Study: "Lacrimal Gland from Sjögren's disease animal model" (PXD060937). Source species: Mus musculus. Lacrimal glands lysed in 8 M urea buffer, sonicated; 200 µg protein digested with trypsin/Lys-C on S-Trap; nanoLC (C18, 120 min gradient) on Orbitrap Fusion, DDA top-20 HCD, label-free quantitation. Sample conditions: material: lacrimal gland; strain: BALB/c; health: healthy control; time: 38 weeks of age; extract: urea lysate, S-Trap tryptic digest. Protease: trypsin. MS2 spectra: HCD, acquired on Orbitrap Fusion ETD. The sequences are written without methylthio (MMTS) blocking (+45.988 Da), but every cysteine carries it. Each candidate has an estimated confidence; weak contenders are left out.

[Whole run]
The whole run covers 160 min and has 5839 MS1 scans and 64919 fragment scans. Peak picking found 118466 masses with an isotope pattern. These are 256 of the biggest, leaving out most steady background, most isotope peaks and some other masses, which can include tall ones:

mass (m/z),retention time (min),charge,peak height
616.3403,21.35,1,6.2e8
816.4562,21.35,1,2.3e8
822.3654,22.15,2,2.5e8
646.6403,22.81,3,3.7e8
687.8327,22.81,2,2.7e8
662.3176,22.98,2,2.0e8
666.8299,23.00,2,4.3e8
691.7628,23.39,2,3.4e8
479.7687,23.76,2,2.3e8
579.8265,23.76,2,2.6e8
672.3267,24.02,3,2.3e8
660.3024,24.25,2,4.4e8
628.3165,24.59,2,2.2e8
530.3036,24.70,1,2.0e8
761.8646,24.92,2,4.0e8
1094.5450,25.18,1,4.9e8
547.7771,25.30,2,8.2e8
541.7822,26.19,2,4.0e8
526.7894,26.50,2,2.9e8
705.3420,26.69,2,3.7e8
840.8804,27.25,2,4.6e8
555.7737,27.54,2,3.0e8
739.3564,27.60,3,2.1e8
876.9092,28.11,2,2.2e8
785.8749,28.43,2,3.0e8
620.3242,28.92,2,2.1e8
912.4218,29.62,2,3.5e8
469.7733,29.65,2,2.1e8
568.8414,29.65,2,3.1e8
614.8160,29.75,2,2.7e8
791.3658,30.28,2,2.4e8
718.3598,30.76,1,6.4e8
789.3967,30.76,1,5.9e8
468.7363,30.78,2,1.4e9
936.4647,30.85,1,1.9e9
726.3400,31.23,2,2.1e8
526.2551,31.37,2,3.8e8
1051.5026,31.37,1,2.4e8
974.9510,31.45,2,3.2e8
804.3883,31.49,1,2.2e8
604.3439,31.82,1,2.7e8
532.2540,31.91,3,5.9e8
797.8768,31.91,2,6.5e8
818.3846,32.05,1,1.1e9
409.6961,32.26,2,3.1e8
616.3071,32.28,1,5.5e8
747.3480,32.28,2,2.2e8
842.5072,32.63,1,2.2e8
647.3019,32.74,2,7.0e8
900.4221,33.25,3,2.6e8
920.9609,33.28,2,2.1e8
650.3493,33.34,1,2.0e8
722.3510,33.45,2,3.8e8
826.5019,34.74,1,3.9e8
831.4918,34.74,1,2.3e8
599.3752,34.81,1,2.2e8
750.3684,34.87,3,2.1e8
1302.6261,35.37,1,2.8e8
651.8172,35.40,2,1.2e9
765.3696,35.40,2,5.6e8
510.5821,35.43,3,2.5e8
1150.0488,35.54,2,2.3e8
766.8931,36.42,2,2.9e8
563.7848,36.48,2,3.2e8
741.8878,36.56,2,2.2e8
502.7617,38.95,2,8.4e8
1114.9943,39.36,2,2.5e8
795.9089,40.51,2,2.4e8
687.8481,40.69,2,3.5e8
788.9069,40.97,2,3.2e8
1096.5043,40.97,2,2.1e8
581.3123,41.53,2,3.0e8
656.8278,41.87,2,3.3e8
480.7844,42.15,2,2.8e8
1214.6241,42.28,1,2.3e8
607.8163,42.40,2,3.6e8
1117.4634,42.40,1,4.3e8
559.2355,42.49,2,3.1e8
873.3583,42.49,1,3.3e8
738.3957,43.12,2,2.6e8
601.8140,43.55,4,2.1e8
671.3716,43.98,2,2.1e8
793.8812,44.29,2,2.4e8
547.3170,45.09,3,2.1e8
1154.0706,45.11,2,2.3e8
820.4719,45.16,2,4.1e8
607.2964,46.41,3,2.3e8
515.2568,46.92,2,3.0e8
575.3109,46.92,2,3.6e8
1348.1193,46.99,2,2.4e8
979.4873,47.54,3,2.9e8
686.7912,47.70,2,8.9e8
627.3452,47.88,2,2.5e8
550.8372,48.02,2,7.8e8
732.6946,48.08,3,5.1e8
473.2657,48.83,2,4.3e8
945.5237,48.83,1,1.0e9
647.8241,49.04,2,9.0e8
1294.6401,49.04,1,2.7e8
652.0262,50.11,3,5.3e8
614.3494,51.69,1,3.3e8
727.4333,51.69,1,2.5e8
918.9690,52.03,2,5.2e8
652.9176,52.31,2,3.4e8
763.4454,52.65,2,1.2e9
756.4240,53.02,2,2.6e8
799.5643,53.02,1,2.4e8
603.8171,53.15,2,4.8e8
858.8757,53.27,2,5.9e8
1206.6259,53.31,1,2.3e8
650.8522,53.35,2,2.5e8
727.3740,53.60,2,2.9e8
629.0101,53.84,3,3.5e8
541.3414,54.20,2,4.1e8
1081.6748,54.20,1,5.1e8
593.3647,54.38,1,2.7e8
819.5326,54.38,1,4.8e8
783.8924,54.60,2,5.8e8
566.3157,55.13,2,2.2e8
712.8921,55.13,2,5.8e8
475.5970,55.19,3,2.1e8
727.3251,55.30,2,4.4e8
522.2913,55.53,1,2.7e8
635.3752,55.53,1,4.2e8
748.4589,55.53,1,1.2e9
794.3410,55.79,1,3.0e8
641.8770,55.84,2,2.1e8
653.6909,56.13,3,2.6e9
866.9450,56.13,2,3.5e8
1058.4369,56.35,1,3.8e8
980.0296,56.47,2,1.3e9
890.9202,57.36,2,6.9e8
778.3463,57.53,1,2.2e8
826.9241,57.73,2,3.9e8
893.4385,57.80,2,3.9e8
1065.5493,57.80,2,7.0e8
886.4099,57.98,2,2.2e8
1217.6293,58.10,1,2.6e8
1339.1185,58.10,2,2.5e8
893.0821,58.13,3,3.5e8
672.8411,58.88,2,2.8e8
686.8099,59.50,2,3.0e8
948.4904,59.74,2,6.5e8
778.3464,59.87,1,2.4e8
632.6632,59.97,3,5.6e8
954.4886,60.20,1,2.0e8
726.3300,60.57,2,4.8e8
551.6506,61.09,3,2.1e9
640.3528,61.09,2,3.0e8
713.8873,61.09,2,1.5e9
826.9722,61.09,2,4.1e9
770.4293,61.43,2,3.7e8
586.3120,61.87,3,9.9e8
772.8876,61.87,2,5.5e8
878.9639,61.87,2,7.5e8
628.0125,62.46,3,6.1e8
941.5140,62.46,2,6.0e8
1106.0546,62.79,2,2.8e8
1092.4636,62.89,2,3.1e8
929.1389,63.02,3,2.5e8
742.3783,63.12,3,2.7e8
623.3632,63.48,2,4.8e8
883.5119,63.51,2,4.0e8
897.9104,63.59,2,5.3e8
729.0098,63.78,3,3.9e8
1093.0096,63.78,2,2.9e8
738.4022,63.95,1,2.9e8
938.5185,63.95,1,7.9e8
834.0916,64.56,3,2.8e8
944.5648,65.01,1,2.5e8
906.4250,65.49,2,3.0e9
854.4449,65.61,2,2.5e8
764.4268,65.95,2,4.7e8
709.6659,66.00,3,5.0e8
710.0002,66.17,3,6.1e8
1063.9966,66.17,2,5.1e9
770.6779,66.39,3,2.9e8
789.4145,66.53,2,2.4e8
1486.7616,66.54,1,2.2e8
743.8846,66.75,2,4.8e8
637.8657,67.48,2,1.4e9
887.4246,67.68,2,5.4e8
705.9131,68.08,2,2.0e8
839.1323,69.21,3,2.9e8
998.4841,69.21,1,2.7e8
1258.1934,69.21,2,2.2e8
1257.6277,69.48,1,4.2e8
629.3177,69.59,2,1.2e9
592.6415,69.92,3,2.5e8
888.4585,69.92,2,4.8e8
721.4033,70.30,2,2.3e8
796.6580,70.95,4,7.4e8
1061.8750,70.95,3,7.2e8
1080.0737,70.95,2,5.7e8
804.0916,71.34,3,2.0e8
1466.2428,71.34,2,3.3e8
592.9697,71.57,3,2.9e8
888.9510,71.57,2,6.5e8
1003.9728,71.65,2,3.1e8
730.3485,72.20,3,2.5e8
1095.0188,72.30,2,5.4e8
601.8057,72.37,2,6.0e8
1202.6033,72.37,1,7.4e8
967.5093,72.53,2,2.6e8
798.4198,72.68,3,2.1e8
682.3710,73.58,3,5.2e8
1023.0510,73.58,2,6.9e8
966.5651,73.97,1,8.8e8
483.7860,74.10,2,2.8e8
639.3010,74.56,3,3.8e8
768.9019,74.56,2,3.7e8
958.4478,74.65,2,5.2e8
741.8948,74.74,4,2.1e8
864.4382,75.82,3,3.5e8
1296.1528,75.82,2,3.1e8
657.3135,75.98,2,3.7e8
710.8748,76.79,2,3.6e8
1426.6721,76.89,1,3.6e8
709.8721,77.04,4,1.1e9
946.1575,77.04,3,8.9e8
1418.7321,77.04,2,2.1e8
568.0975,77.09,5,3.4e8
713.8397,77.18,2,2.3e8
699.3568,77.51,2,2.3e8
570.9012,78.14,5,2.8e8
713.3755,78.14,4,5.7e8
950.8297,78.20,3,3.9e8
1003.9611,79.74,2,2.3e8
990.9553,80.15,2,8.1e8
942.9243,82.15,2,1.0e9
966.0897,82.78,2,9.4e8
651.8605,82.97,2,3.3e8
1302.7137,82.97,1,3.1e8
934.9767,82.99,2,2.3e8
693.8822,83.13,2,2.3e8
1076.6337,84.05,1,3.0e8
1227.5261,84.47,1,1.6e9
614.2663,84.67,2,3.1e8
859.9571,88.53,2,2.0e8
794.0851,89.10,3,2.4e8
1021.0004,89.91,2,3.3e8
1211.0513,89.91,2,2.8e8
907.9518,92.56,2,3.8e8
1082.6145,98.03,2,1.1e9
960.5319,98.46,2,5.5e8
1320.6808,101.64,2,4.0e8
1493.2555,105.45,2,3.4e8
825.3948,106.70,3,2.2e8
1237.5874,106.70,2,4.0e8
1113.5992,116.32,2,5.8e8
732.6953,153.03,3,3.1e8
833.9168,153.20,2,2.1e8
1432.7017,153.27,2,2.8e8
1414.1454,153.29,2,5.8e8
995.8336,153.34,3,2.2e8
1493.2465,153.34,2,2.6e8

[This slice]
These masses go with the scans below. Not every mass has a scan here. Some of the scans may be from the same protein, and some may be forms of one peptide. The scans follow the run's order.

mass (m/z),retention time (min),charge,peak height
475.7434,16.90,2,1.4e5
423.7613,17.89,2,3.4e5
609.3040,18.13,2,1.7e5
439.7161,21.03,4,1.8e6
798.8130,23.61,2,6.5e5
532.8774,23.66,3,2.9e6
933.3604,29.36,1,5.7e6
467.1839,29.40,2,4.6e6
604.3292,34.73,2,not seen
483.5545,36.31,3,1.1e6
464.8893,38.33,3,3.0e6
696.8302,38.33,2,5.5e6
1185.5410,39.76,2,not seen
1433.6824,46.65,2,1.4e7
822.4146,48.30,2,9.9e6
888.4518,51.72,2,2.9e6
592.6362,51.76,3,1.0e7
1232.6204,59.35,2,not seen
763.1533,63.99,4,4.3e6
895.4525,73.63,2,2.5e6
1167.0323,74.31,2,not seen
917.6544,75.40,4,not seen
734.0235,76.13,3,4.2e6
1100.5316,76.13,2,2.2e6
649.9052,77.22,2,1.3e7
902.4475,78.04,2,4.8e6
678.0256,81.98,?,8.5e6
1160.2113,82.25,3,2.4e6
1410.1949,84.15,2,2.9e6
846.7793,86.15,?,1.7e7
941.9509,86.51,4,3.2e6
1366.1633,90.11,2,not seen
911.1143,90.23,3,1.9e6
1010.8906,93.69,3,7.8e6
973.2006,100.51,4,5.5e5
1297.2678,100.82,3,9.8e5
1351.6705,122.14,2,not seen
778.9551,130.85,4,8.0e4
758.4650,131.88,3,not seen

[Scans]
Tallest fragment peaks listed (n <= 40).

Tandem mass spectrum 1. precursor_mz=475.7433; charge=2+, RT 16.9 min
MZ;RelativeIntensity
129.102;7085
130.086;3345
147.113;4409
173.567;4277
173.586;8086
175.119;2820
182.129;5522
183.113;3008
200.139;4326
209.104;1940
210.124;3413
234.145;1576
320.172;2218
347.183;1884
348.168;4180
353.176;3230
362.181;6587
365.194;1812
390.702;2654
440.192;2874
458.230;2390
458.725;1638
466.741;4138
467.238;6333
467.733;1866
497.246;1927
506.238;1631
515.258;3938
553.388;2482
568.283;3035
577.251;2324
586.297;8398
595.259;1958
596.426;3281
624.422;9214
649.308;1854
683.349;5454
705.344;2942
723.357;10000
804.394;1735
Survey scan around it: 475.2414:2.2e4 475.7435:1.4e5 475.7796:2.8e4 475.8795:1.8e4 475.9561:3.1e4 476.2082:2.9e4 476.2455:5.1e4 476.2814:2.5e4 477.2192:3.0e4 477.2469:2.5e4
Possible peptides: {"QVHASSGHK": 0.99}
Annotated peaks:
147.113  y1
515.258  y5
586.297  y6
723.357  y7
362.181  y7(2+)
365.194  b3
129.102  y1-H2O
130.086  y1-NH3
497.246  y5-H2O
568.283  y6-H2O
705.344  y7-H2O
353.176  y7-H2O(2+)
210.124  b2-H2O
347.183  b3-H2O
348.168  b3-NH3
506.238  b5-NH3
649.308  b7-H2O
200.139  a2
466.741  prec-H2O(2+)
209.104  internal HA

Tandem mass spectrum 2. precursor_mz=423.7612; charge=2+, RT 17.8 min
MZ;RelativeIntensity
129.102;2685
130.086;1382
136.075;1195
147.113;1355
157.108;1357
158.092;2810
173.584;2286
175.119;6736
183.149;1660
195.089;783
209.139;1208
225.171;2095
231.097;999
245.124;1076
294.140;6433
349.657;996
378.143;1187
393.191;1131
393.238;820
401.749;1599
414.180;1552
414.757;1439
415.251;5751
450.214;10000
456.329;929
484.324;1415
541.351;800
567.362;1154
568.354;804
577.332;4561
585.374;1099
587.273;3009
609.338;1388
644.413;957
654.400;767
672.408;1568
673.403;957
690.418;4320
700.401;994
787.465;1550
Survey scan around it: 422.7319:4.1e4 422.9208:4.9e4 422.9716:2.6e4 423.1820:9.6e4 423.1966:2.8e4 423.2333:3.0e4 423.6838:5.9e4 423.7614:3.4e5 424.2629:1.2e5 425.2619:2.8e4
Possible peptides: {"RITLTSR": 0.50, "RITITSR": 0.50}
Leucine and isoleucine cannot be told apart here.
Annotated peaks, assuming the first:
175.119  y1
577.332  y5
690.418  y6
484.324  b4
585.374  b5
672.408  b6
157.108  y1-H2O
158.092  y1-NH3
245.124  y2-NH3
567.362  b5-H2O
568.354  b5-NH3
654.400  b6-H2O
456.329  a4
644.413  a6
414.757  prec-H2O(2+)
415.251  prec-NH3(2+)

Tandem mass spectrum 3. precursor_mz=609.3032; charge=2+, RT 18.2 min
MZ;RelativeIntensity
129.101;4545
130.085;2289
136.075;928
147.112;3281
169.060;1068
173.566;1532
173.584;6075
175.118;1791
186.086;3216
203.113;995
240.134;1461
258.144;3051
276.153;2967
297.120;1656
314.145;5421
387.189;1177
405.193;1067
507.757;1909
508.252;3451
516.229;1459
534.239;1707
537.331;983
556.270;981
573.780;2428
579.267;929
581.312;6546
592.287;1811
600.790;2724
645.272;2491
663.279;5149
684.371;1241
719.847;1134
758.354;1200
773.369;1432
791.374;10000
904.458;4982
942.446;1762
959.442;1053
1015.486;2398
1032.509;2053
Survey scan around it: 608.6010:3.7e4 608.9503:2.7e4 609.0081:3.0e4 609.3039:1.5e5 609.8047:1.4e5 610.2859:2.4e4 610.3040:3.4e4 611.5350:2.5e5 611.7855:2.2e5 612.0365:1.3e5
Possible peptides: {"ANQIKEEEEK": 0.99}
Annotated peaks:
147.112  y1
276.153  y2
405.193  y3
534.239  y4
663.279  y5
791.374  y6
904.458  y7
1032.509  y8
573.780  y9(2+)
186.086  b2
314.145  b3
684.371  b6
942.446  b8
129.101  y1-H2O
130.085  y1-NH3
258.144  y2-H2O
387.189  y3-H2O
516.229  y4-H2O
645.272  y5-H2O
773.369  y6-H2O
1015.486  y8-NH3
507.757  y8-H2O(2+)
508.252  y8-NH3(2+)
169.060  b2-NH3
297.120  b3-NH3
600.790  prec-NH3(2+)

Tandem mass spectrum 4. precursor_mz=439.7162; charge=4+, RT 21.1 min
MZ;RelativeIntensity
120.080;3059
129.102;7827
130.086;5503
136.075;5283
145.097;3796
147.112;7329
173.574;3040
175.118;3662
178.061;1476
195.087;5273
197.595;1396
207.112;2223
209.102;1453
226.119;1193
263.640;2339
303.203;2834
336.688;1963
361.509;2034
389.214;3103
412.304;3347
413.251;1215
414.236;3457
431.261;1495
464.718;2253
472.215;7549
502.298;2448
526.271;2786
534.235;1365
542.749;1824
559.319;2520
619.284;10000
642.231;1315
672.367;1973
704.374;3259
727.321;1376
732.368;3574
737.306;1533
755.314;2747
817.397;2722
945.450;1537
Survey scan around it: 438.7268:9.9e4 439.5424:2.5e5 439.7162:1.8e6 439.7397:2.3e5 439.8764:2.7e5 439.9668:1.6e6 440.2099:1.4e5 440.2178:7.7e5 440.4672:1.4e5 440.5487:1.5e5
Possible peptides: {"GHSGM[+15.9949]DGLKGQP[+15.9949]GAQGVK": 0.40}
Annotated peaks:
147.112  y1
303.203  y3
431.261  y4
502.298  y5
559.319  y6
672.367  y7
336.688  y7(2+)
195.087  b2
542.749  b11(2+)
727.321  b15(2+)
129.102  y1-H2O
130.086  y1-NH3
413.251  y4-H2O
414.236  y4-NH3
534.235  b11-NH3(2+)

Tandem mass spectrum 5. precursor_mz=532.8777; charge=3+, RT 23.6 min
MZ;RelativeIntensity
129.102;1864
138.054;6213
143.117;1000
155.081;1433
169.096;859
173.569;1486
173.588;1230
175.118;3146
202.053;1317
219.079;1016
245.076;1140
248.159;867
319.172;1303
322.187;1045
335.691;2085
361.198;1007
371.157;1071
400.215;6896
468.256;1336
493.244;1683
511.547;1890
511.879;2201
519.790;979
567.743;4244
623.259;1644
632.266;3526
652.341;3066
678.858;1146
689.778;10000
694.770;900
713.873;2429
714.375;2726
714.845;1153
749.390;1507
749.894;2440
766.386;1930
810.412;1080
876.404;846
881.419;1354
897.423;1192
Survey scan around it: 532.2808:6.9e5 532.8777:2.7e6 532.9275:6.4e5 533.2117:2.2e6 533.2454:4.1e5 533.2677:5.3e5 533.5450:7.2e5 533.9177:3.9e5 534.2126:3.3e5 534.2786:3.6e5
Possible peptides: {"AM[+15.9949]DECADEGGRPQR": 0.99}
Annotated peaks:
175.118  y1
335.691  y6(2+)
400.215  y7(2+)
493.244  y9(2+)
567.743  y10(2+)
632.266  y11(2+)
689.778  y12(2+)
219.079  b2
897.423  y8-NH3
623.259  y11-H2O(2+)
155.081  b2-CH4SO
511.547  prec-CH4SO(3+)
245.076  internal DE
511.879  prec-CH4SO(3+) M+1

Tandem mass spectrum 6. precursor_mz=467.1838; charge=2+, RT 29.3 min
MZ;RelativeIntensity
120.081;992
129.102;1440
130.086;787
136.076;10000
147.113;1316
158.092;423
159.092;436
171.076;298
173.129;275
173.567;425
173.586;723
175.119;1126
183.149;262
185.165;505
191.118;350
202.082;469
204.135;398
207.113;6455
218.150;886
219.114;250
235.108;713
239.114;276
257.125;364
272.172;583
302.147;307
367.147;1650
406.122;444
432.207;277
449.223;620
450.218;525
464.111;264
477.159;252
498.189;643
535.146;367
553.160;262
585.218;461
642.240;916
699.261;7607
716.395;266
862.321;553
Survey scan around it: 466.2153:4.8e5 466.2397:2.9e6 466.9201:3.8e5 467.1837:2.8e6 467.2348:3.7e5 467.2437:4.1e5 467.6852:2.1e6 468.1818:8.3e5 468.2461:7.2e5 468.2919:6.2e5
Possible peptides: {"AYGGSMCAK": 0.99}
Annotated peaks:
147.113  y1
218.150  y2
367.147  y3
498.189  y4
585.218  y5
642.240  y6
699.261  y7
862.321  y8
235.108  b2
129.102  y1-H2O
130.086  y1-NH3
207.113  a2
202.082  internal GGS
136.076  immonium Y

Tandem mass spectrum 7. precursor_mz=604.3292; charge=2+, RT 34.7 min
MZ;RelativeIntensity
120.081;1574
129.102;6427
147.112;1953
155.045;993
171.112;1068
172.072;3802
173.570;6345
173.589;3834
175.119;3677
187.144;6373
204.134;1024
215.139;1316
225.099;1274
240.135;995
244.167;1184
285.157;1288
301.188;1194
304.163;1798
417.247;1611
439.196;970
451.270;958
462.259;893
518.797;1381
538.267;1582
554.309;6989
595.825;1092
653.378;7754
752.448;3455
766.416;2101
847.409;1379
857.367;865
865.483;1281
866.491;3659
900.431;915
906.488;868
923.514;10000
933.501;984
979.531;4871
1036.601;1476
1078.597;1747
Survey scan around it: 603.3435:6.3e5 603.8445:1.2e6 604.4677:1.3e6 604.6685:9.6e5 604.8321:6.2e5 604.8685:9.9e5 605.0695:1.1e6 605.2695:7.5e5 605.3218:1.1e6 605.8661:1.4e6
Possible peptides: {"GNLGNVVHIER": 0.99}
Annotated peaks:
175.119  y1
304.163  y2
417.247  y3
554.309  y4
653.378  y5
752.448  y6
866.491  y7
923.514  y8
462.259  y8(2+)
1036.601  y9
518.797  y9(2+)
172.072  b2
285.157  b3
906.488  y8-NH3
155.045  b2-NH3
439.196  b5-NH3
538.267  b6-NH3
595.825  prec-NH3(2+)
171.112  internal LG

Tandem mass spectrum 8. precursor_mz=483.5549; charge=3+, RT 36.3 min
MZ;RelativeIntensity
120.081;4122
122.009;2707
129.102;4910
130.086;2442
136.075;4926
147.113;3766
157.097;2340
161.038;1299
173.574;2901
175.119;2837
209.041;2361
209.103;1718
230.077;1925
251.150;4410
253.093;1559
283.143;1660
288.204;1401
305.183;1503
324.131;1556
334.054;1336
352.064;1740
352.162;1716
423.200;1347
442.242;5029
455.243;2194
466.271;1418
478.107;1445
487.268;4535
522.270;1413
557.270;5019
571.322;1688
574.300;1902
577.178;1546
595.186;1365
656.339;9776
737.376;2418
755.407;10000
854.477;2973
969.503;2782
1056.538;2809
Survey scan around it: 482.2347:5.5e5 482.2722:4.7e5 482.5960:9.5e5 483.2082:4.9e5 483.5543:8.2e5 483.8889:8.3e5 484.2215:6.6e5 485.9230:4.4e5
Possible peptides: {"VGSCSDVVVDHASK": 0.99}
Annotated peaks:
147.113  y1
305.183  y3
442.242  y4
557.270  y5
656.339  y6
755.407  y7
854.477  y8
969.503  y9
1056.538  y10
157.097  b2
595.186  b6
130.086  y1-NH3
577.178  b6-H2O
129.102  a2
209.103  internal HA
253.093  internal DH
324.131  internal DHA
334.054  internal CSD-H2O
352.064  internal CSD
352.162  internal VDH
423.200  internal VDHA

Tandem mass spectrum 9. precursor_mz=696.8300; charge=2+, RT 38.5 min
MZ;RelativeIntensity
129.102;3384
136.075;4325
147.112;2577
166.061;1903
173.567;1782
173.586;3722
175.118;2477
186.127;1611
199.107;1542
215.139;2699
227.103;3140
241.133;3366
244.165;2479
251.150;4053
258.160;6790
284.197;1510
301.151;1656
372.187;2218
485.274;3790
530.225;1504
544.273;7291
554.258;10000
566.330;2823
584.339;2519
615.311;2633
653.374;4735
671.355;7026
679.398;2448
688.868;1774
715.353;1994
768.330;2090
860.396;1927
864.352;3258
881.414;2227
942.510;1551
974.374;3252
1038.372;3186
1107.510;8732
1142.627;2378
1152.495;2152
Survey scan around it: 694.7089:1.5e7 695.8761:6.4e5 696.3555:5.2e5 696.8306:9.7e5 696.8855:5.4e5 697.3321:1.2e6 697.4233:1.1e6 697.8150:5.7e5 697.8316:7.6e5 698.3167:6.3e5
Possible peptides: {"WVPEITHHCPK": 0.99}
Annotated peaks:
147.112  y1
244.165  y2
530.225  y4
768.330  y6
881.414  y7
1107.510  y9
554.258  y9(2+)
129.102  y1-H2O
258.160  a2
715.353  internal PEITHH

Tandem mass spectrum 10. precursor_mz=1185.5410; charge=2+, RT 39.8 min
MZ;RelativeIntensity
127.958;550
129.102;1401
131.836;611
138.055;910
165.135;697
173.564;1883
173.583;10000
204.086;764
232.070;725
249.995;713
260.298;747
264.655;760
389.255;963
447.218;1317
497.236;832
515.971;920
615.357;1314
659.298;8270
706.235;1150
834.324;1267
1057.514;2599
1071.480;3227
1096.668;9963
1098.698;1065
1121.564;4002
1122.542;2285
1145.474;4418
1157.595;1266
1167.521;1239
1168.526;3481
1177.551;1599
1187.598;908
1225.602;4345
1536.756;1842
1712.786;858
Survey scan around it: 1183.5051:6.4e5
Possible peptides: {"GGDMSEEKPVDPAPTTVPDGENK": 0.90}
Annotated peaks:
447.218  y4
659.298  y6
1057.514  y10
1225.602  y12
1536.756  y15
706.235  b7
834.324  b8
1145.474  b11
129.102  y1-H2O

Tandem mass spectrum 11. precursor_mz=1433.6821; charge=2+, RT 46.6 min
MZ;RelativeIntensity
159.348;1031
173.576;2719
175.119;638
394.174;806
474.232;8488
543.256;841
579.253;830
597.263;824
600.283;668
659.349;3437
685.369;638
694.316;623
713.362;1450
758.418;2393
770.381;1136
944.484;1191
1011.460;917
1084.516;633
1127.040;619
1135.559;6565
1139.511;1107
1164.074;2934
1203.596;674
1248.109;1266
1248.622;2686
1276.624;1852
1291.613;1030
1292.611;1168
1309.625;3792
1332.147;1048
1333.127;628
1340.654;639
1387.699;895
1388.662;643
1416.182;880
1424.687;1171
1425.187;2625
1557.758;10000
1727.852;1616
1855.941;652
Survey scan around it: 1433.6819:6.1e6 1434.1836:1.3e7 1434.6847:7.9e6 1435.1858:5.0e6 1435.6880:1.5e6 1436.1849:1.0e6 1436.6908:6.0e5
Possible peptides: {"GEQGPAGPP[+15.9949]GFQGLP[+15.9949]GPSGTTGEVGKP[+15.9949]GER": 0.70}
Annotated peaks:
175.119  y1
474.232  y4
659.349  y6
758.418  y7
944.484  y9
1203.596  y12
1387.699  y14
1557.758  y16
1727.852  y18
1855.941  y19
1135.559  y23(2+)
1164.074  y24(2+)
1248.109  y26(2+)
1276.624  y27(2+)
1340.654  y28(2+)
597.263  b7
694.316  b8
1011.460  b11
1139.511  b12
1309.625  b14
770.381  y16-H2O(2+)
1127.040  y23-NH3(2+)
1332.147  y28-NH3(2+)
579.253  b7-H2O
1291.613  b14-H2O
1292.611  b14-NH3
1424.687  prec-H2O(2+)
1425.187  prec-NH3(2+)
543.256  internal PP[+15.9949]GFQ
600.283  internal PP[+15.9949]GFQG

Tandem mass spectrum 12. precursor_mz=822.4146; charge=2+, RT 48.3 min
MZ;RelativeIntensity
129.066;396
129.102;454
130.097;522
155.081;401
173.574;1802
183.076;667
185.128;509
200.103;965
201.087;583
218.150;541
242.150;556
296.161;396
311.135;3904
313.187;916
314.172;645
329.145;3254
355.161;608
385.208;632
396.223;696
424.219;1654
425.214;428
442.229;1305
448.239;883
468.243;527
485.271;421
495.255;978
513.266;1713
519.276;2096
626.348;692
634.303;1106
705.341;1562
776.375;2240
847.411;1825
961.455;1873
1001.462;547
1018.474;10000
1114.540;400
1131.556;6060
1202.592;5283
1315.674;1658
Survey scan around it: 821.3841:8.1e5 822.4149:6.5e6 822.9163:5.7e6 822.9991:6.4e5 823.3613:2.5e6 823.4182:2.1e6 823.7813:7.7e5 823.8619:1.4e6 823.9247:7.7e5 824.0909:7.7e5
Possible peptides: {"EAQLALGNAAADATEAK": 0.99}
Annotated peaks:
218.150  y2
448.239  y4
519.276  y5
634.303  y6
705.341  y7
776.375  y8
847.411  y9
961.455  y10
1018.474  y11
1131.556  y12
1202.592  y13
1315.674  y14
201.087  b2
329.145  b3
442.229  b4
513.266  b5
626.348  b6
129.102  y1-H2O
1001.462  y11-NH3
1114.540  y12-NH3
183.076  b2-H2O
311.135  b3-H2O
495.255  b5-H2O
485.271  a5
185.128  internal LA
200.103  internal AQ
242.150  internal QL
313.187  internal AQL

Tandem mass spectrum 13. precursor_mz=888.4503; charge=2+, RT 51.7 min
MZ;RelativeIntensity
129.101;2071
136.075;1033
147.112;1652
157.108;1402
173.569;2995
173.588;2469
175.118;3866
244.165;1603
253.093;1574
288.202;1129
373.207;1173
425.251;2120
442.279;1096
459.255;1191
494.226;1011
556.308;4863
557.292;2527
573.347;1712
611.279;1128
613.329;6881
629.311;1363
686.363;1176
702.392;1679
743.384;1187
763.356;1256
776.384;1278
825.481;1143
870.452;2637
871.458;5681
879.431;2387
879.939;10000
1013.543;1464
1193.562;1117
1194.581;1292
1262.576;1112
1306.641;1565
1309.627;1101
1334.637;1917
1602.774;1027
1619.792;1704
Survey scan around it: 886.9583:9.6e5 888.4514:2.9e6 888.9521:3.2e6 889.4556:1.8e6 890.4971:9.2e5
Possible peptides: {"RQWYESHYALPLGR": 0.85}
Annotated peaks:
175.118  y1
442.279  y4
1013.543  y9
1619.792  y13
763.356  b5
494.226  b7(2+)
611.279  b9(2+)
1334.637  b10
157.108  y1-H2O
425.251  y4-NH3
1602.774  y13-NH3
1306.641  a10
879.939  prec-NH3(2+)
136.075  immonium Y

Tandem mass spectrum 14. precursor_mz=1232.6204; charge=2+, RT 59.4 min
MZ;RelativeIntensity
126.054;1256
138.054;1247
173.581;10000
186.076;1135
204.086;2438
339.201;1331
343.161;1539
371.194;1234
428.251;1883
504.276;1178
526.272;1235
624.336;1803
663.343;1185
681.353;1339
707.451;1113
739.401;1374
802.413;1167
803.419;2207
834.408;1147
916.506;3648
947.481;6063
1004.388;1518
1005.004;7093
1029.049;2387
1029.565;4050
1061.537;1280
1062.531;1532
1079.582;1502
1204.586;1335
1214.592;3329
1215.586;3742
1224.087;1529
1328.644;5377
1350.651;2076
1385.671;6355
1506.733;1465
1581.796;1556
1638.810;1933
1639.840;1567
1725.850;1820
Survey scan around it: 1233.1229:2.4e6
Possible peptides: {"GEVGLP[+15.9949]GLSGPVGP[+15.9949]P[+15.9949]GNP[+15.9949]GTNGLTGAK": 0.40}
Annotated peaks:
1215.586  y13
1328.644  y14
1385.671  y15
1581.796  y17
1638.810  y18
1725.850  y19
1005.004  y22(2+)
1061.537  y23(2+)
343.161  b4
739.401  b8
1079.582  b12
371.194  internal P[+15.9949]GLS

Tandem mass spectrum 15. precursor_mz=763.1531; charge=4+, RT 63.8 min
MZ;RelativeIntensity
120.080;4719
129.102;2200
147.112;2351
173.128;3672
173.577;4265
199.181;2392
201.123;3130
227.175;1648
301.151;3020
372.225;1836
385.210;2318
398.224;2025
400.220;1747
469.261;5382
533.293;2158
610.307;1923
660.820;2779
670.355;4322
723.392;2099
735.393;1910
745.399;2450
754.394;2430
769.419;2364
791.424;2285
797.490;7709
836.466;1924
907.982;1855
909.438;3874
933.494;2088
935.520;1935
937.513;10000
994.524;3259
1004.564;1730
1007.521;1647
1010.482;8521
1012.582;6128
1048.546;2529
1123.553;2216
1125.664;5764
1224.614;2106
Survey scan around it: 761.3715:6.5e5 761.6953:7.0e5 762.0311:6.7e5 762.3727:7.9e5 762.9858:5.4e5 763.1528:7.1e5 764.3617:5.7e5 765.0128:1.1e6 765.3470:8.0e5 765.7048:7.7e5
Possible peptides: {"LLSHS[+79.9663]LLVTLASHLPSDFTPAVHASLDK": 0.25, "LLS[+79.9663]HSLLVTLASHLPSDFTPAVHASLDK": 0.15, "LLSHSLLVTLASHLPS[+79.9663]DFTPAVHASLDK": 0.10}
Localization is not certain.
Annotated peaks, assuming the first:
147.112  y1
533.293  y5
670.355  y6
769.419  y7
385.210  y7(2+)
937.513  y9
469.261  y9(2+)
227.175  b2
129.102  y1-H2O
994.524  y19-H2O(2+)
199.181  a2
120.080  immonium F

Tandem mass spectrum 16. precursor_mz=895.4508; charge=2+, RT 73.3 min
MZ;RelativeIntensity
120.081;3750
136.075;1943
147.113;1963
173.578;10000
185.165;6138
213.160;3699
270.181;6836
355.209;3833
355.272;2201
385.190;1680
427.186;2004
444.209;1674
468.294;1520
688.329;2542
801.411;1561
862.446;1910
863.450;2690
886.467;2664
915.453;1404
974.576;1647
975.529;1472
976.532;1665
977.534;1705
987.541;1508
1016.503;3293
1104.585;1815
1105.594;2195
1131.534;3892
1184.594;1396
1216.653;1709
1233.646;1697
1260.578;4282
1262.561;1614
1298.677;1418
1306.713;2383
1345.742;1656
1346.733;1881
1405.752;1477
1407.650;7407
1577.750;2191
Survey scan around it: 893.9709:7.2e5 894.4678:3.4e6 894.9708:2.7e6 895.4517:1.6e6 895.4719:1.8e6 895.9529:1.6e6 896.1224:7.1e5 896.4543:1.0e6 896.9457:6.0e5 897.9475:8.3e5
Possible peptides: {"LVGLFEDTNLCAIHAK": 0.99}
Annotated peaks:
147.113  y1
355.209  y3
468.294  y4
688.329  y6
801.411  y7
915.453  y8
1016.503  y9
1131.534  y10
1260.578  y11
1407.650  y12
1577.750  y14
213.160  b2
270.181  b3
185.165  a2
444.209  internal DTNL
120.081  immonium F

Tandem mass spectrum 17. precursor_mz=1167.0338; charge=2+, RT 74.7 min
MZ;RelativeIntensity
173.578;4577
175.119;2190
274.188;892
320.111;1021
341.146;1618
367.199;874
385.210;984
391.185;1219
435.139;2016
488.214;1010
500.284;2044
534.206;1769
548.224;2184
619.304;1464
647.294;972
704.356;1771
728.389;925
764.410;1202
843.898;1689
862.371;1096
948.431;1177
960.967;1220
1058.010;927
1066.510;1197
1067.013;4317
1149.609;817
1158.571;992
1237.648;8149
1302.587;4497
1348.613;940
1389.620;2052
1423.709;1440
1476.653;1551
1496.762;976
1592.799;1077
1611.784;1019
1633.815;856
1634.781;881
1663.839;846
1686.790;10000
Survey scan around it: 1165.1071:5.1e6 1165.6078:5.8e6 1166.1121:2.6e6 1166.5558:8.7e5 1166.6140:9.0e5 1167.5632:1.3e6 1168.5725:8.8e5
Possible peptides: {"LCGVEVPLSSPAADEDAETEVR": 0.90}
Annotated peaks:
175.119  y1
274.188  y2
704.356  y6
948.431  y8
1302.587  y12
1389.620  y13
1476.653  y14
1686.790  y16
843.898  y16(2+)
320.111  b3
548.224  b5
647.294  b6
385.210  internal GVEV
435.139  internal CGVE

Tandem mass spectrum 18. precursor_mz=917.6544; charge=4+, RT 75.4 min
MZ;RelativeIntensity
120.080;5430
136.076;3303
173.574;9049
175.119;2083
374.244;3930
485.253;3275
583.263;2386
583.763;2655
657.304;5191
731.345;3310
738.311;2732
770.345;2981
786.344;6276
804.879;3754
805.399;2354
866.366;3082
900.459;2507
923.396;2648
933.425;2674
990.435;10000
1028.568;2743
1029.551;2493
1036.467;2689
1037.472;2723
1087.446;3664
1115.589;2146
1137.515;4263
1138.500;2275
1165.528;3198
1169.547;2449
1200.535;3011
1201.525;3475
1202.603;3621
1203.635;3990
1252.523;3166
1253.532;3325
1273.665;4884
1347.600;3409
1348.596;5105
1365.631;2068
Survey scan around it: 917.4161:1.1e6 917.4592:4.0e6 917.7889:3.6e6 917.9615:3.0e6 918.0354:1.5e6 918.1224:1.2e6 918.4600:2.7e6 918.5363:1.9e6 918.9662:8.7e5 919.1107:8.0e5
Possible peptides: no confident match

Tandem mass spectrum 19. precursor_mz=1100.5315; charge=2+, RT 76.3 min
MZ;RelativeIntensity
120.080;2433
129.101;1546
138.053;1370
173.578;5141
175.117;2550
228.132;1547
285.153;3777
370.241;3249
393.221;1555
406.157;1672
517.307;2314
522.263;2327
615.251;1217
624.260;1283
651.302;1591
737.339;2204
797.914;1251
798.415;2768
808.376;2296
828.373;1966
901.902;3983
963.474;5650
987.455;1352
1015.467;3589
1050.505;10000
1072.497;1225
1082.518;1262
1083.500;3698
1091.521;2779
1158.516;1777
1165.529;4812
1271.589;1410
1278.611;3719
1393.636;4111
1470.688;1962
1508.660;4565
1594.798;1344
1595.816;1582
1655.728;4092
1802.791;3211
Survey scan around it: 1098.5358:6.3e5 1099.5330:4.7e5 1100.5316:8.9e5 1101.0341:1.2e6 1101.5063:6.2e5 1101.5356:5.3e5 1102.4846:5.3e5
Possible peptides: {"GIGGIFFDDLDSPSKEEAFR": 0.99}
Annotated peaks:
175.117  y1
393.221  y3
522.263  y4
651.302  y5
963.474  y8
1050.505  y9
1165.529  y10
1278.611  y11
1393.636  y12
1508.660  y13
1655.728  y14
828.373  y14(2+)
1802.791  y15
901.902  y15(2+)
1015.467  y18(2+)
228.132  b3
285.153  b4
1091.521  prec-H2O(2+)
120.080  immonium F

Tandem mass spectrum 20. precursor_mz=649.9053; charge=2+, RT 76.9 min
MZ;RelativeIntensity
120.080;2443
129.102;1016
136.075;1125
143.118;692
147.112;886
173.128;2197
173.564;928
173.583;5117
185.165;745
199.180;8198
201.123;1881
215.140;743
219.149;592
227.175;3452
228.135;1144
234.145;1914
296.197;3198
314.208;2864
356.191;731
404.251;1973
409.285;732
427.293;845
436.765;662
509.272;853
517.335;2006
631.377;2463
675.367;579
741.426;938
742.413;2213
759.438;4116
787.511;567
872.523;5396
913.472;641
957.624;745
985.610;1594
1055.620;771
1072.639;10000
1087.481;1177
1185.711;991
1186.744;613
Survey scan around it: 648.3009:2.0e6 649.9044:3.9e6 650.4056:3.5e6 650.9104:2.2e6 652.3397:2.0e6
Possible peptides: {"ILSLLQNLGISK": 0.99}
Annotated peaks:
147.112  y1
234.145  y2
404.251  y4
517.335  y5
631.377  y6
759.438  y7
872.523  y8
436.765  y8(2+)
985.610  y9
1072.639  y10
227.175  b2
314.208  b3
427.293  b4
129.102  y1-H2O
741.426  y7-H2O
742.413  y7-NH3
1055.620  y10-NH3
296.197  b3-H2O
409.285  b4-H2O
199.180  a2
173.128  internal LS-CO
201.123  internal LS
228.135  internal NL
356.191  internal LQN

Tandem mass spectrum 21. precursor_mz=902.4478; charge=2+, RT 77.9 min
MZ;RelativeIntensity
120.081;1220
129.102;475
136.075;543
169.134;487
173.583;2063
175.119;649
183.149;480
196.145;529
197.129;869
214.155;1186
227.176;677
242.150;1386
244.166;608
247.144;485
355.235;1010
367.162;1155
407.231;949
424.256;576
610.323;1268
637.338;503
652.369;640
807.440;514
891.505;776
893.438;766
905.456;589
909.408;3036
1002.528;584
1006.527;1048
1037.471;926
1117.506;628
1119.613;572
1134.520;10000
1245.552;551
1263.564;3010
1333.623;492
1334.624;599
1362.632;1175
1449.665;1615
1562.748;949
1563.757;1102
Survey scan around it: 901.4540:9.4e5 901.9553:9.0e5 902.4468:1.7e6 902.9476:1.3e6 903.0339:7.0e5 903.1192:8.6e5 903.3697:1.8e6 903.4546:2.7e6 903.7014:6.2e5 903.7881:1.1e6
Possible peptides: {"QLLSVEPGAPGLGNCFR": 0.98}
Annotated peaks:
175.119  y1
909.408  y8
1037.471  y10
1134.520  y11
1263.564  y12
1362.632  y13
1449.665  y14
1562.748  y15
242.150  b2
355.235  b3
1245.552  y12-H2O
424.256  b4-H2O
652.369  b6-H2O
214.155  a2
893.438  prec-H2O(2+)
227.176  internal LL
120.081  immonium F
1563.757  y15 M+1

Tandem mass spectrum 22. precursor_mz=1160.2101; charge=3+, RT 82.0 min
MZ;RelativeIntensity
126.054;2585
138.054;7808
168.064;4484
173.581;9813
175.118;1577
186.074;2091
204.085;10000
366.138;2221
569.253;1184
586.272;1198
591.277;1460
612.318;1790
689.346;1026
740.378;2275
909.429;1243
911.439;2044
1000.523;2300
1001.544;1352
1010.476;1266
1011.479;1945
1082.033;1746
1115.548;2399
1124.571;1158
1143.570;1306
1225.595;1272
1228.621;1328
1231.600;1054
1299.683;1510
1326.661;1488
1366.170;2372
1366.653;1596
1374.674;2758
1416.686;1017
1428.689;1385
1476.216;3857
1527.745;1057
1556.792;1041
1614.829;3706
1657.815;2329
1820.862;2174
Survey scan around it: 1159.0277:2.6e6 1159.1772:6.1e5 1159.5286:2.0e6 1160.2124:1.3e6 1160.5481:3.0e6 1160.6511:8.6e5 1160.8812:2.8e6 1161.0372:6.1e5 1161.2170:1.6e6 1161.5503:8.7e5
Possible peptides: {"TGEAN[+730.2644]LTQLYTQEALDFIQTQHAR": 0.90}
Annotated peaks:
175.118  y1
612.318  y5
740.378  y6
1000.523  y8
1115.548  y9
1228.621  y10
1299.683  y11
1556.792  y13
1657.815  y14
1820.862  y15
1082.033  y18(2+)
586.272  b6
569.253  b6-NH3
911.439  b9-NH3
138.054  oxonium HexNAc fragment
168.064  oxonium HexNAc-2H2O
186.074  oxonium HexNAc-H2O
204.085  oxonium HexNAc
366.138  oxonium HexHexNAc
1374.674  Y0(2+)
1476.216  Y1(2+)

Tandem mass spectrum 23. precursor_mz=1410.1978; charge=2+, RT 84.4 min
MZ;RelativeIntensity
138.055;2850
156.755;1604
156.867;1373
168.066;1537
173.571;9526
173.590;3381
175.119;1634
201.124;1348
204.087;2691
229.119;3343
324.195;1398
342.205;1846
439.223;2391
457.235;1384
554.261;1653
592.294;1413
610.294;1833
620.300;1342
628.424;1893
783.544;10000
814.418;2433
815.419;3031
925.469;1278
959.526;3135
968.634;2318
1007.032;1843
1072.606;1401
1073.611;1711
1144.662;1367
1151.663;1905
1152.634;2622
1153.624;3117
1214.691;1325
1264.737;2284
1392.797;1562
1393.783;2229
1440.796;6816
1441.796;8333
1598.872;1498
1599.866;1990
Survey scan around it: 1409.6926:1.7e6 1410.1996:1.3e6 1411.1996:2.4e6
Possible peptides: {"EVLDYSTPTTNGTPEAALSEDINLIR": 0.90}
Annotated peaks:
175.119  y1
628.424  y5
959.526  y8
1072.606  y9
1214.691  y11
1440.796  y13
1598.872  y15
229.119  b2
342.205  b3
457.235  b4
620.300  b5
324.195  b3-H2O
439.223  b4-H2O
201.124  a2
1073.611  y9 M+1
1441.796  y13 M+1
1599.866  y15 M+1

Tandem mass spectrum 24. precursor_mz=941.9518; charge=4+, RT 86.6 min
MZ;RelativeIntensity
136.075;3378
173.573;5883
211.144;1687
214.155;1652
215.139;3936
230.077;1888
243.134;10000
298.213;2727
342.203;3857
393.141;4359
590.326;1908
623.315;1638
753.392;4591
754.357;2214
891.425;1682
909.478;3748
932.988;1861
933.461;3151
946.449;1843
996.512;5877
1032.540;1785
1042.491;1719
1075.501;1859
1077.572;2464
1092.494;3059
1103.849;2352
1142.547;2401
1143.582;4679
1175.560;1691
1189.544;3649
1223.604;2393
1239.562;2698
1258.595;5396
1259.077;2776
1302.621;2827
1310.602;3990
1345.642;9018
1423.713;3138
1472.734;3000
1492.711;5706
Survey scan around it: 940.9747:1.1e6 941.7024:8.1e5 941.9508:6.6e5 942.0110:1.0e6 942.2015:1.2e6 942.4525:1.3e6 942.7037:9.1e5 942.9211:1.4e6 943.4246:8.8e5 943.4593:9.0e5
Possible peptides: {"LEVISVLQNDHPMGGNTYTAEALAFSNHMFTEAR with an M+1 precursor": 0.85}
Annotated peaks:
623.315  y5
754.357  y6
891.425  y7
1092.494  y9
1239.562  y10
1310.602  y11
1258.595  y23(2+)
1103.849  y30(3+)
243.134  b2
342.203  b3
215.139  a2
136.075  immonium Y

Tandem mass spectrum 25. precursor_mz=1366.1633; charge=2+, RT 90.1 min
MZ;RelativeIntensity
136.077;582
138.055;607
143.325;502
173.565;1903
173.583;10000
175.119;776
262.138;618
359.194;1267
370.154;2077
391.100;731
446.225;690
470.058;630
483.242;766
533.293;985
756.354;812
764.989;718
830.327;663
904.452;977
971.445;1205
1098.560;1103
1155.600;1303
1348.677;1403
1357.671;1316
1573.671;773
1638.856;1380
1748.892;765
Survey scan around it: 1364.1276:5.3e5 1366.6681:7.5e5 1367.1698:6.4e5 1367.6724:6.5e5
Possible peptides: {"MTHIGETTLTGSALTFVSQYFSPDK": 0.90}
Annotated peaks:
262.138  y2
359.194  y3
446.225  y4
756.354  y6
971.445  y8
370.154  b3
483.242  b4
1357.671  prec-NH3(2+)
136.077  immonium Y

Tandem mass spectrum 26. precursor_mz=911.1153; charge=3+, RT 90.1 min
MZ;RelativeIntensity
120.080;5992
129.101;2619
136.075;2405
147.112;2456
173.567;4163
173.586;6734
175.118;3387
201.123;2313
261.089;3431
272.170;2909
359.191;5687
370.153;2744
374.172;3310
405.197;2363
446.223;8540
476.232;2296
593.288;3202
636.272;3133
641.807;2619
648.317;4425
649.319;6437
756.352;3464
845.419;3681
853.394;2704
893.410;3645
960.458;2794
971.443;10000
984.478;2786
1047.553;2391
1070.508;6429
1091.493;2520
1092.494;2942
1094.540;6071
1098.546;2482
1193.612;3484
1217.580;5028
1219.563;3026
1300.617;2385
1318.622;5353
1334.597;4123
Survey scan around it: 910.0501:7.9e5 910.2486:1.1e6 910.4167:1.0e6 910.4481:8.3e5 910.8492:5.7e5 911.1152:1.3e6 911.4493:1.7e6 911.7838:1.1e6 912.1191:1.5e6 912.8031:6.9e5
The same neutral mass as scan 25, at another charge and at about the same time. Shared peaks include that scan's b3, y3, y4, y6 and y8.
Possible peptides: {"MTHIGETTLTGSALTFVSQYFSPDK": 0.99}
Annotated peaks:
147.112  y1
359.191  y3
446.223  y4
593.288  y5
756.352  y6
971.443  y8
1070.508  y9
1217.580  y10
1318.622  y11
370.153  b3
984.478  b9
1300.617  b13
129.101  y1-H2O
641.807  b13-H2O(2+)
120.080  immonium F
136.075  immonium Y

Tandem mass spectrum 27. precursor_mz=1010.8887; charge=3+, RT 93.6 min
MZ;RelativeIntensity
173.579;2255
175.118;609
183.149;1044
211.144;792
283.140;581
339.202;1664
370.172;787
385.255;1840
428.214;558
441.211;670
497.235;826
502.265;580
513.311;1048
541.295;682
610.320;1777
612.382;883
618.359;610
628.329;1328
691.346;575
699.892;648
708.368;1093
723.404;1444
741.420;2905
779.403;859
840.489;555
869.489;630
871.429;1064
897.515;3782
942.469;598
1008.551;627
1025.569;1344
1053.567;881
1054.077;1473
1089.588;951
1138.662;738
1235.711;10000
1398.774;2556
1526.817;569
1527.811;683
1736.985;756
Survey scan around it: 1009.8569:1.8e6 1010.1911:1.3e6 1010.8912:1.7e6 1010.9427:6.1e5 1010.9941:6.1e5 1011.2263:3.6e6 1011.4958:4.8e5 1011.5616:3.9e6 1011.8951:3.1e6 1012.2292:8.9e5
Possible peptides: {"SLADQLLIAPANSPLQYPLQGVEVQPLR": 0.99}
Annotated peaks:
175.118  y1
385.255  y3
513.311  y4
612.382  y5
840.489  y7
897.515  y8
1025.569  y9
1138.662  y10
1235.711  y11
618.359  y11(2+)
1398.774  y12
699.892  y12(2+)
1526.817  y13
1736.985  y15
1053.567  y19(2+)
628.329  b6
741.420  b7
1008.551  y9-NH3
497.235  b5-H2O
610.320  b6-H2O
723.404  b7-H2O
183.149  internal PL-CO
211.144  internal PL
283.140  internal PAN
339.202  internal PLQ
370.172  internal PANS
428.214  internal LADQ
502.265  internal PLQY
1054.077  y19(2+) M+1
1527.811  y13 M+1

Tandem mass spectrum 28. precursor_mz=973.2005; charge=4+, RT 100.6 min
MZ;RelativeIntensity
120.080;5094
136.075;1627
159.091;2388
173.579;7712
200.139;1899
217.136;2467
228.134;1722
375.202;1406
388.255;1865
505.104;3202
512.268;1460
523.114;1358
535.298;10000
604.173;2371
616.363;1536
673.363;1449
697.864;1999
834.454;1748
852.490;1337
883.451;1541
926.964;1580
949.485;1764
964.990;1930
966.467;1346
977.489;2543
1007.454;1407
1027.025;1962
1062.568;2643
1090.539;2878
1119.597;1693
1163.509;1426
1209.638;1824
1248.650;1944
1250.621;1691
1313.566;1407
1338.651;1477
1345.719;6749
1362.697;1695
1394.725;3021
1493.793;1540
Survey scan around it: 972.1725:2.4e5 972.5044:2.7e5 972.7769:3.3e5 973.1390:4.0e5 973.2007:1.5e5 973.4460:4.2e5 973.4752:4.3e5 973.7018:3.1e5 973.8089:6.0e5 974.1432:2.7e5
Possible peptides: {"ECEDVMDWINDKEAIVTSEELGQDLEHVEVLQK": 0.90}
Annotated peaks:
388.255  y3
616.363  y5
852.490  y7
1209.638  y10
1394.725  y12
697.864  y12(2+)
883.451  y15(2+)
926.964  y16(2+)
977.489  y17(2+)
1027.025  y18(2+)
523.114  b4
505.104  b4-H2O
604.173  b5-H2O
159.091  immonium W
Likely also present: IMSSPWGEM[+15.9949]YNIFPSVLDWIPGPHK [z=3] - y5 535.298, y7 834.454, y8 949.485, y9 1062.568, y12 1345.719

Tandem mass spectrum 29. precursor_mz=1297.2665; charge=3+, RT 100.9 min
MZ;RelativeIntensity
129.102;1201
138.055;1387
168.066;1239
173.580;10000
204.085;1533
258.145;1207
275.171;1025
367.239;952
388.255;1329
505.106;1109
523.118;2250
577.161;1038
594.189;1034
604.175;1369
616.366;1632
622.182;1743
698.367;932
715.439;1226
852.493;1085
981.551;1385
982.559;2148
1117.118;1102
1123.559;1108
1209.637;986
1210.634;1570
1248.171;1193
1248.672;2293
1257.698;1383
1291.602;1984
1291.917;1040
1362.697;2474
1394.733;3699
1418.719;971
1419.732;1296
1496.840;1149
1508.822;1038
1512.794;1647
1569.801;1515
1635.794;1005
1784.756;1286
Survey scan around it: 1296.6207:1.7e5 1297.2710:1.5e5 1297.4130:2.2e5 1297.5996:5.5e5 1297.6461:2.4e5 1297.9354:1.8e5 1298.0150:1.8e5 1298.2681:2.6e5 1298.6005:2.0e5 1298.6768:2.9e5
Same neutral mass as scan 28, in a different charge state and at about the same time. Recurring here: that scan's b4, y3, y5, y7, y10 and y12.
Possible peptides: {"ECEDVMDWINDKEAIVTSEELGQDLEHVEVLQK": 0.90}
Annotated peaks:
275.171  y2
388.255  y3
616.366  y5
715.439  y6
852.493  y7
981.551  y8
1209.637  y10
1394.733  y12
1418.719  y25(2+)
523.118  b4
622.182  b5
129.102  y1-H2O
258.145  y2-NH3
505.106  b4-H2O
604.175  b5-H2O
594.189  a5
1291.602  prec-NH3(3+)

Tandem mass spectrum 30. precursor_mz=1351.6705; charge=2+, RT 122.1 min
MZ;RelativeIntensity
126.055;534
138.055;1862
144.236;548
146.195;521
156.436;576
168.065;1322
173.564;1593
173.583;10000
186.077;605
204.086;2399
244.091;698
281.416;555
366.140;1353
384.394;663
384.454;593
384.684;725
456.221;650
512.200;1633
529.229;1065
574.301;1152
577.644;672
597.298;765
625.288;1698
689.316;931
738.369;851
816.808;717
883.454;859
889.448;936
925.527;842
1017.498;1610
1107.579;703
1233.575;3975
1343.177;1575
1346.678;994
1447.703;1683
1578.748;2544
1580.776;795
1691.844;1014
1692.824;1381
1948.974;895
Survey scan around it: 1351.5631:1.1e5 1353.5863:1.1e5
Possible peptides: {"QDIGDILQQIMTITDQSLDEAQAR": 0.99}
Annotated peaks:
574.301  y5
689.316  y6
889.448  y8
1017.498  y9
1233.575  y11
1346.678  y12
1447.703  y13
1578.748  y14
1691.844  y15
244.091  b2
529.229  b5
883.454  b8
512.200  b5-NH3
625.288  b6-NH3
738.369  b7-NH3
1107.579  b10-NH3
1343.177  prec-NH3(2+)

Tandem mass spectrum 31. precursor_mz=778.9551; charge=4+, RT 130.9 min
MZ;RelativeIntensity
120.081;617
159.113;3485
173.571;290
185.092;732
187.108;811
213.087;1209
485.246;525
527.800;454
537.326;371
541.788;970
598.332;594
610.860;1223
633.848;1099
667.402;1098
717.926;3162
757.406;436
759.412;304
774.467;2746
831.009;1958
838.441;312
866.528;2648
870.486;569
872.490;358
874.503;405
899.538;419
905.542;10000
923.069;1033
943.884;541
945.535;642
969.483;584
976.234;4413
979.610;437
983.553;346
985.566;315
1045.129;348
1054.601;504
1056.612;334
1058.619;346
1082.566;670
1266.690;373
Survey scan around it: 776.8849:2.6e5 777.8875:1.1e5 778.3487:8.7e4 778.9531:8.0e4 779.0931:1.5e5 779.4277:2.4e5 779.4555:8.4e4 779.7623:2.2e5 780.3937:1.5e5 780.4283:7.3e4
Possible peptides: {"SVPDPSTRALMLLALLTLFALLSRLTGSR": 0.90}
Annotated peaks:
537.326  y10(2+)
610.860  y11(2+)
667.402  y12(2+)
717.926  y13(2+)
774.467  y14(2+)
831.009  y15(2+)
866.528  y16(2+)
923.069  y17(2+)
979.610  y18(2+)
1045.129  y19(2+)
905.542  y25(3+)
943.884  y26(3+)
976.234  y27(3+)
187.108  b2
759.412  y7-NH3
872.490  y8-NH3
1056.612  y10-NH3
159.113  a2
185.092  internal PS
213.087  internal PD
120.081  immonium F

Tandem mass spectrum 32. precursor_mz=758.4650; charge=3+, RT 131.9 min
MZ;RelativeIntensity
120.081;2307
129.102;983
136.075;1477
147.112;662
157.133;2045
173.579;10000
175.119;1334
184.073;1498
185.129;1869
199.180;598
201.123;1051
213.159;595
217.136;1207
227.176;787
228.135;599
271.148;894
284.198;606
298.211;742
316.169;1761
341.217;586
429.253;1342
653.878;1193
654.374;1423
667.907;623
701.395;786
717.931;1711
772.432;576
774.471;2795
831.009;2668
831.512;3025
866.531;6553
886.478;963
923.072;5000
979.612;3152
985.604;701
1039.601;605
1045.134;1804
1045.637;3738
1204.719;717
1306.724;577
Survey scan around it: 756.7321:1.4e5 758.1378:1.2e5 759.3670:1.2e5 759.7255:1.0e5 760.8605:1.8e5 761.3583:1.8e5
Against scan 31, this peptide measures about 839.42 Da lighter. Recurring here: that scan's y13(2+), y14(2+), y15(2+), y16(2+), y17(2+), y18(2+) and y19(2+).
Possible peptides: {"ALMLLALLTLFALLSRLTGSR": 0.90}
Annotated peaks:
175.119  y1
717.931  y13(2+)
774.471  y14(2+)
831.009  y15(2+)
866.531  y16(2+)
923.072  y17(2+)
979.612  y18(2+)
1045.134  y19(2+)
185.129  b2
316.169  b3
429.253  b4
157.133  a2
199.180  internal LL-CO
201.123  internal LS
227.176  internal LL
298.211  internal LLA
120.081  immonium F
831.512  y15(2+) M+1
1045.637  y19(2+) M+1

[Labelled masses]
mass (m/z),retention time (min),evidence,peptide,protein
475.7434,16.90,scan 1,QVHASSGHK,Pelo
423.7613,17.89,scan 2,RITLTSR (I or L uncertain),Rps20 (or a close relative)
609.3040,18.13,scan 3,ANQIKEEEEK,Sec23ip
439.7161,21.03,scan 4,GHSGM[+15.9949]DGLKGQP[+15.9949]GAQGVK (only a guess),"Col1a2, if the peptide is right"
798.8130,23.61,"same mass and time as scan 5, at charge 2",AM[+15.9949]DECADEGGRPQR,Lamc1
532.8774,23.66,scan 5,AM[+15.9949]DECADEGGRPQR,Lamc1
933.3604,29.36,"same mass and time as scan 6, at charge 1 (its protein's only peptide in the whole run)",AYGGSMCAK,Rpl34 (rests on one peptide)
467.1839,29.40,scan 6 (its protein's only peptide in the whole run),AYGGSMCAK,Rpl34 (rests on one peptide)
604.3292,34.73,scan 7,GNLGNVVHIER,Rpl22l1
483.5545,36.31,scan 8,VGSCSDVVVDHASK,B4galnt1
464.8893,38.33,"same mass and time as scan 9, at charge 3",WVPEITHHCPK,Cdc42
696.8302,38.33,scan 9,WVPEITHHCPK,Cdc42
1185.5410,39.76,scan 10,GGDMSEEKPVDPAPTTVPDGENK,Tmx2
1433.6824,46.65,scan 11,GEQGPAGPP[+15.9949]GFQGLP[+15.9949]GPSGTTGEVGKP[+15.9949]GER (uncertain),"Col1a2, if the peptide is right"
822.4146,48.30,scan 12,EAQLALGNAAADATEAK,Lamc1
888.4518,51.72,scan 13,RQWYESHYALPLGR,Rps8
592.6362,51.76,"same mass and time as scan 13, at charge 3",RQWYESHYALPLGR,Rps8
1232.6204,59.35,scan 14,GEVGLP[+15.9949]GLSGPVGP[+15.9949]P[+15.9949]GNP[+15.9949]GTNGLTGAK (only a guess),"Col1a2, if the peptide is right"
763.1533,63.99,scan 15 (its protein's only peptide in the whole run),LLSHS[+79.9663]LLVTLASHLPSDFTPAVHASLDK (only a guess),"HBA of Bos taurus (or a close relative), a contaminant, if the peptide is right (rests on one peptide)"
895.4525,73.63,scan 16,LVGLFEDTNLCAIHAK,H3-3a (or a close relative)
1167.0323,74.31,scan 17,LCGVEVPLSSPAADEDAETEVR,Sgpp1
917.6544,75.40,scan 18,no label,-
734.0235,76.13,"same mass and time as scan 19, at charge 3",GIGGIFFDDLDSPSKEEAFR,Cpox
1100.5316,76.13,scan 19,GIGGIFFDDLDSPSKEEAFR,Cpox
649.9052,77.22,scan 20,ILSLLQNLGISK,Galns
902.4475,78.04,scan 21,QLLSVEPGAPGLGNCFR,B4galnt1
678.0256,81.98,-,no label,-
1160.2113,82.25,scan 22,TGEAN[+730.2644]LTQLYTQEALDFIQTQHAR,Galns
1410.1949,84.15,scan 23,EVLDYSTPTTNGTPEAALSEDINLIR,Srpra
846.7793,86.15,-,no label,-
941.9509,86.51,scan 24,LEVISVLQNDHPMGGNTYTAEALAFSNHMFTEAR with an M+1 precursor,a variant or close relative of Col6a6
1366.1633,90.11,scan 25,MTHIGETTLTGSALTFVSQYFSPDK,Col6a6
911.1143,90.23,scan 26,MTHIGETTLTGSALTFVSQYFSPDK,Col6a6
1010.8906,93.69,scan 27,SLADQLLIAPANSPLQYPLQGVEVQPLR,B4galnt1
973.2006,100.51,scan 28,ECEDVMDWINDKEAIVTSEELGQDLEHVEVLQK,Sptan1
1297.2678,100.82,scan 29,ECEDVMDWINDKEAIVTSEELGQDLEHVEVLQK,Sptan1
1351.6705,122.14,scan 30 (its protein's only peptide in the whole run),QDIGDILQQIMTITDQSLDEAQAR,Pbx1 (rests on one peptide)
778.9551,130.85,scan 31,SVPDPSTRALMLLALLTLFALLSRLTGSR,Tmem109
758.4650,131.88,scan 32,ALMLLALLTLFALLSRLTGSR,Tmem109

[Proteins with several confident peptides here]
- Scans 5 and 12: 2 peptides of Laminin subunit gamma-1 (Lamc1, P02468). These scans cover residues 34-47 and 1405-1421 of its 1607 residues.
- Scans 8, 21 and 27: 3 peptides of Beta-1,4 N-acetylgalactosaminyltransferase 1 (B4galnt1, Q09200). These scans cover residues 131-158, 398-414 and 473-486 of its 533 residues.
- Scans 20 and 22: 2 peptides of N-acetylgalactosamine-6-sulfatase (Galns, Q571E4). These scans cover residues 197-220 and 266-277 of its 520 residues.
- Scans 24, 25 and 26: 2 peptides of Collagen alpha-6(VI) chain (Col6a6, Q8C6K9) or of its close relatives.
- Scans 31 and 32: 2 peptides of Voltage-gated monoatomic cation channel TMEM109 (Tmem109, Q3UBX0). These scans cover residues 178-206 of its 243 residues.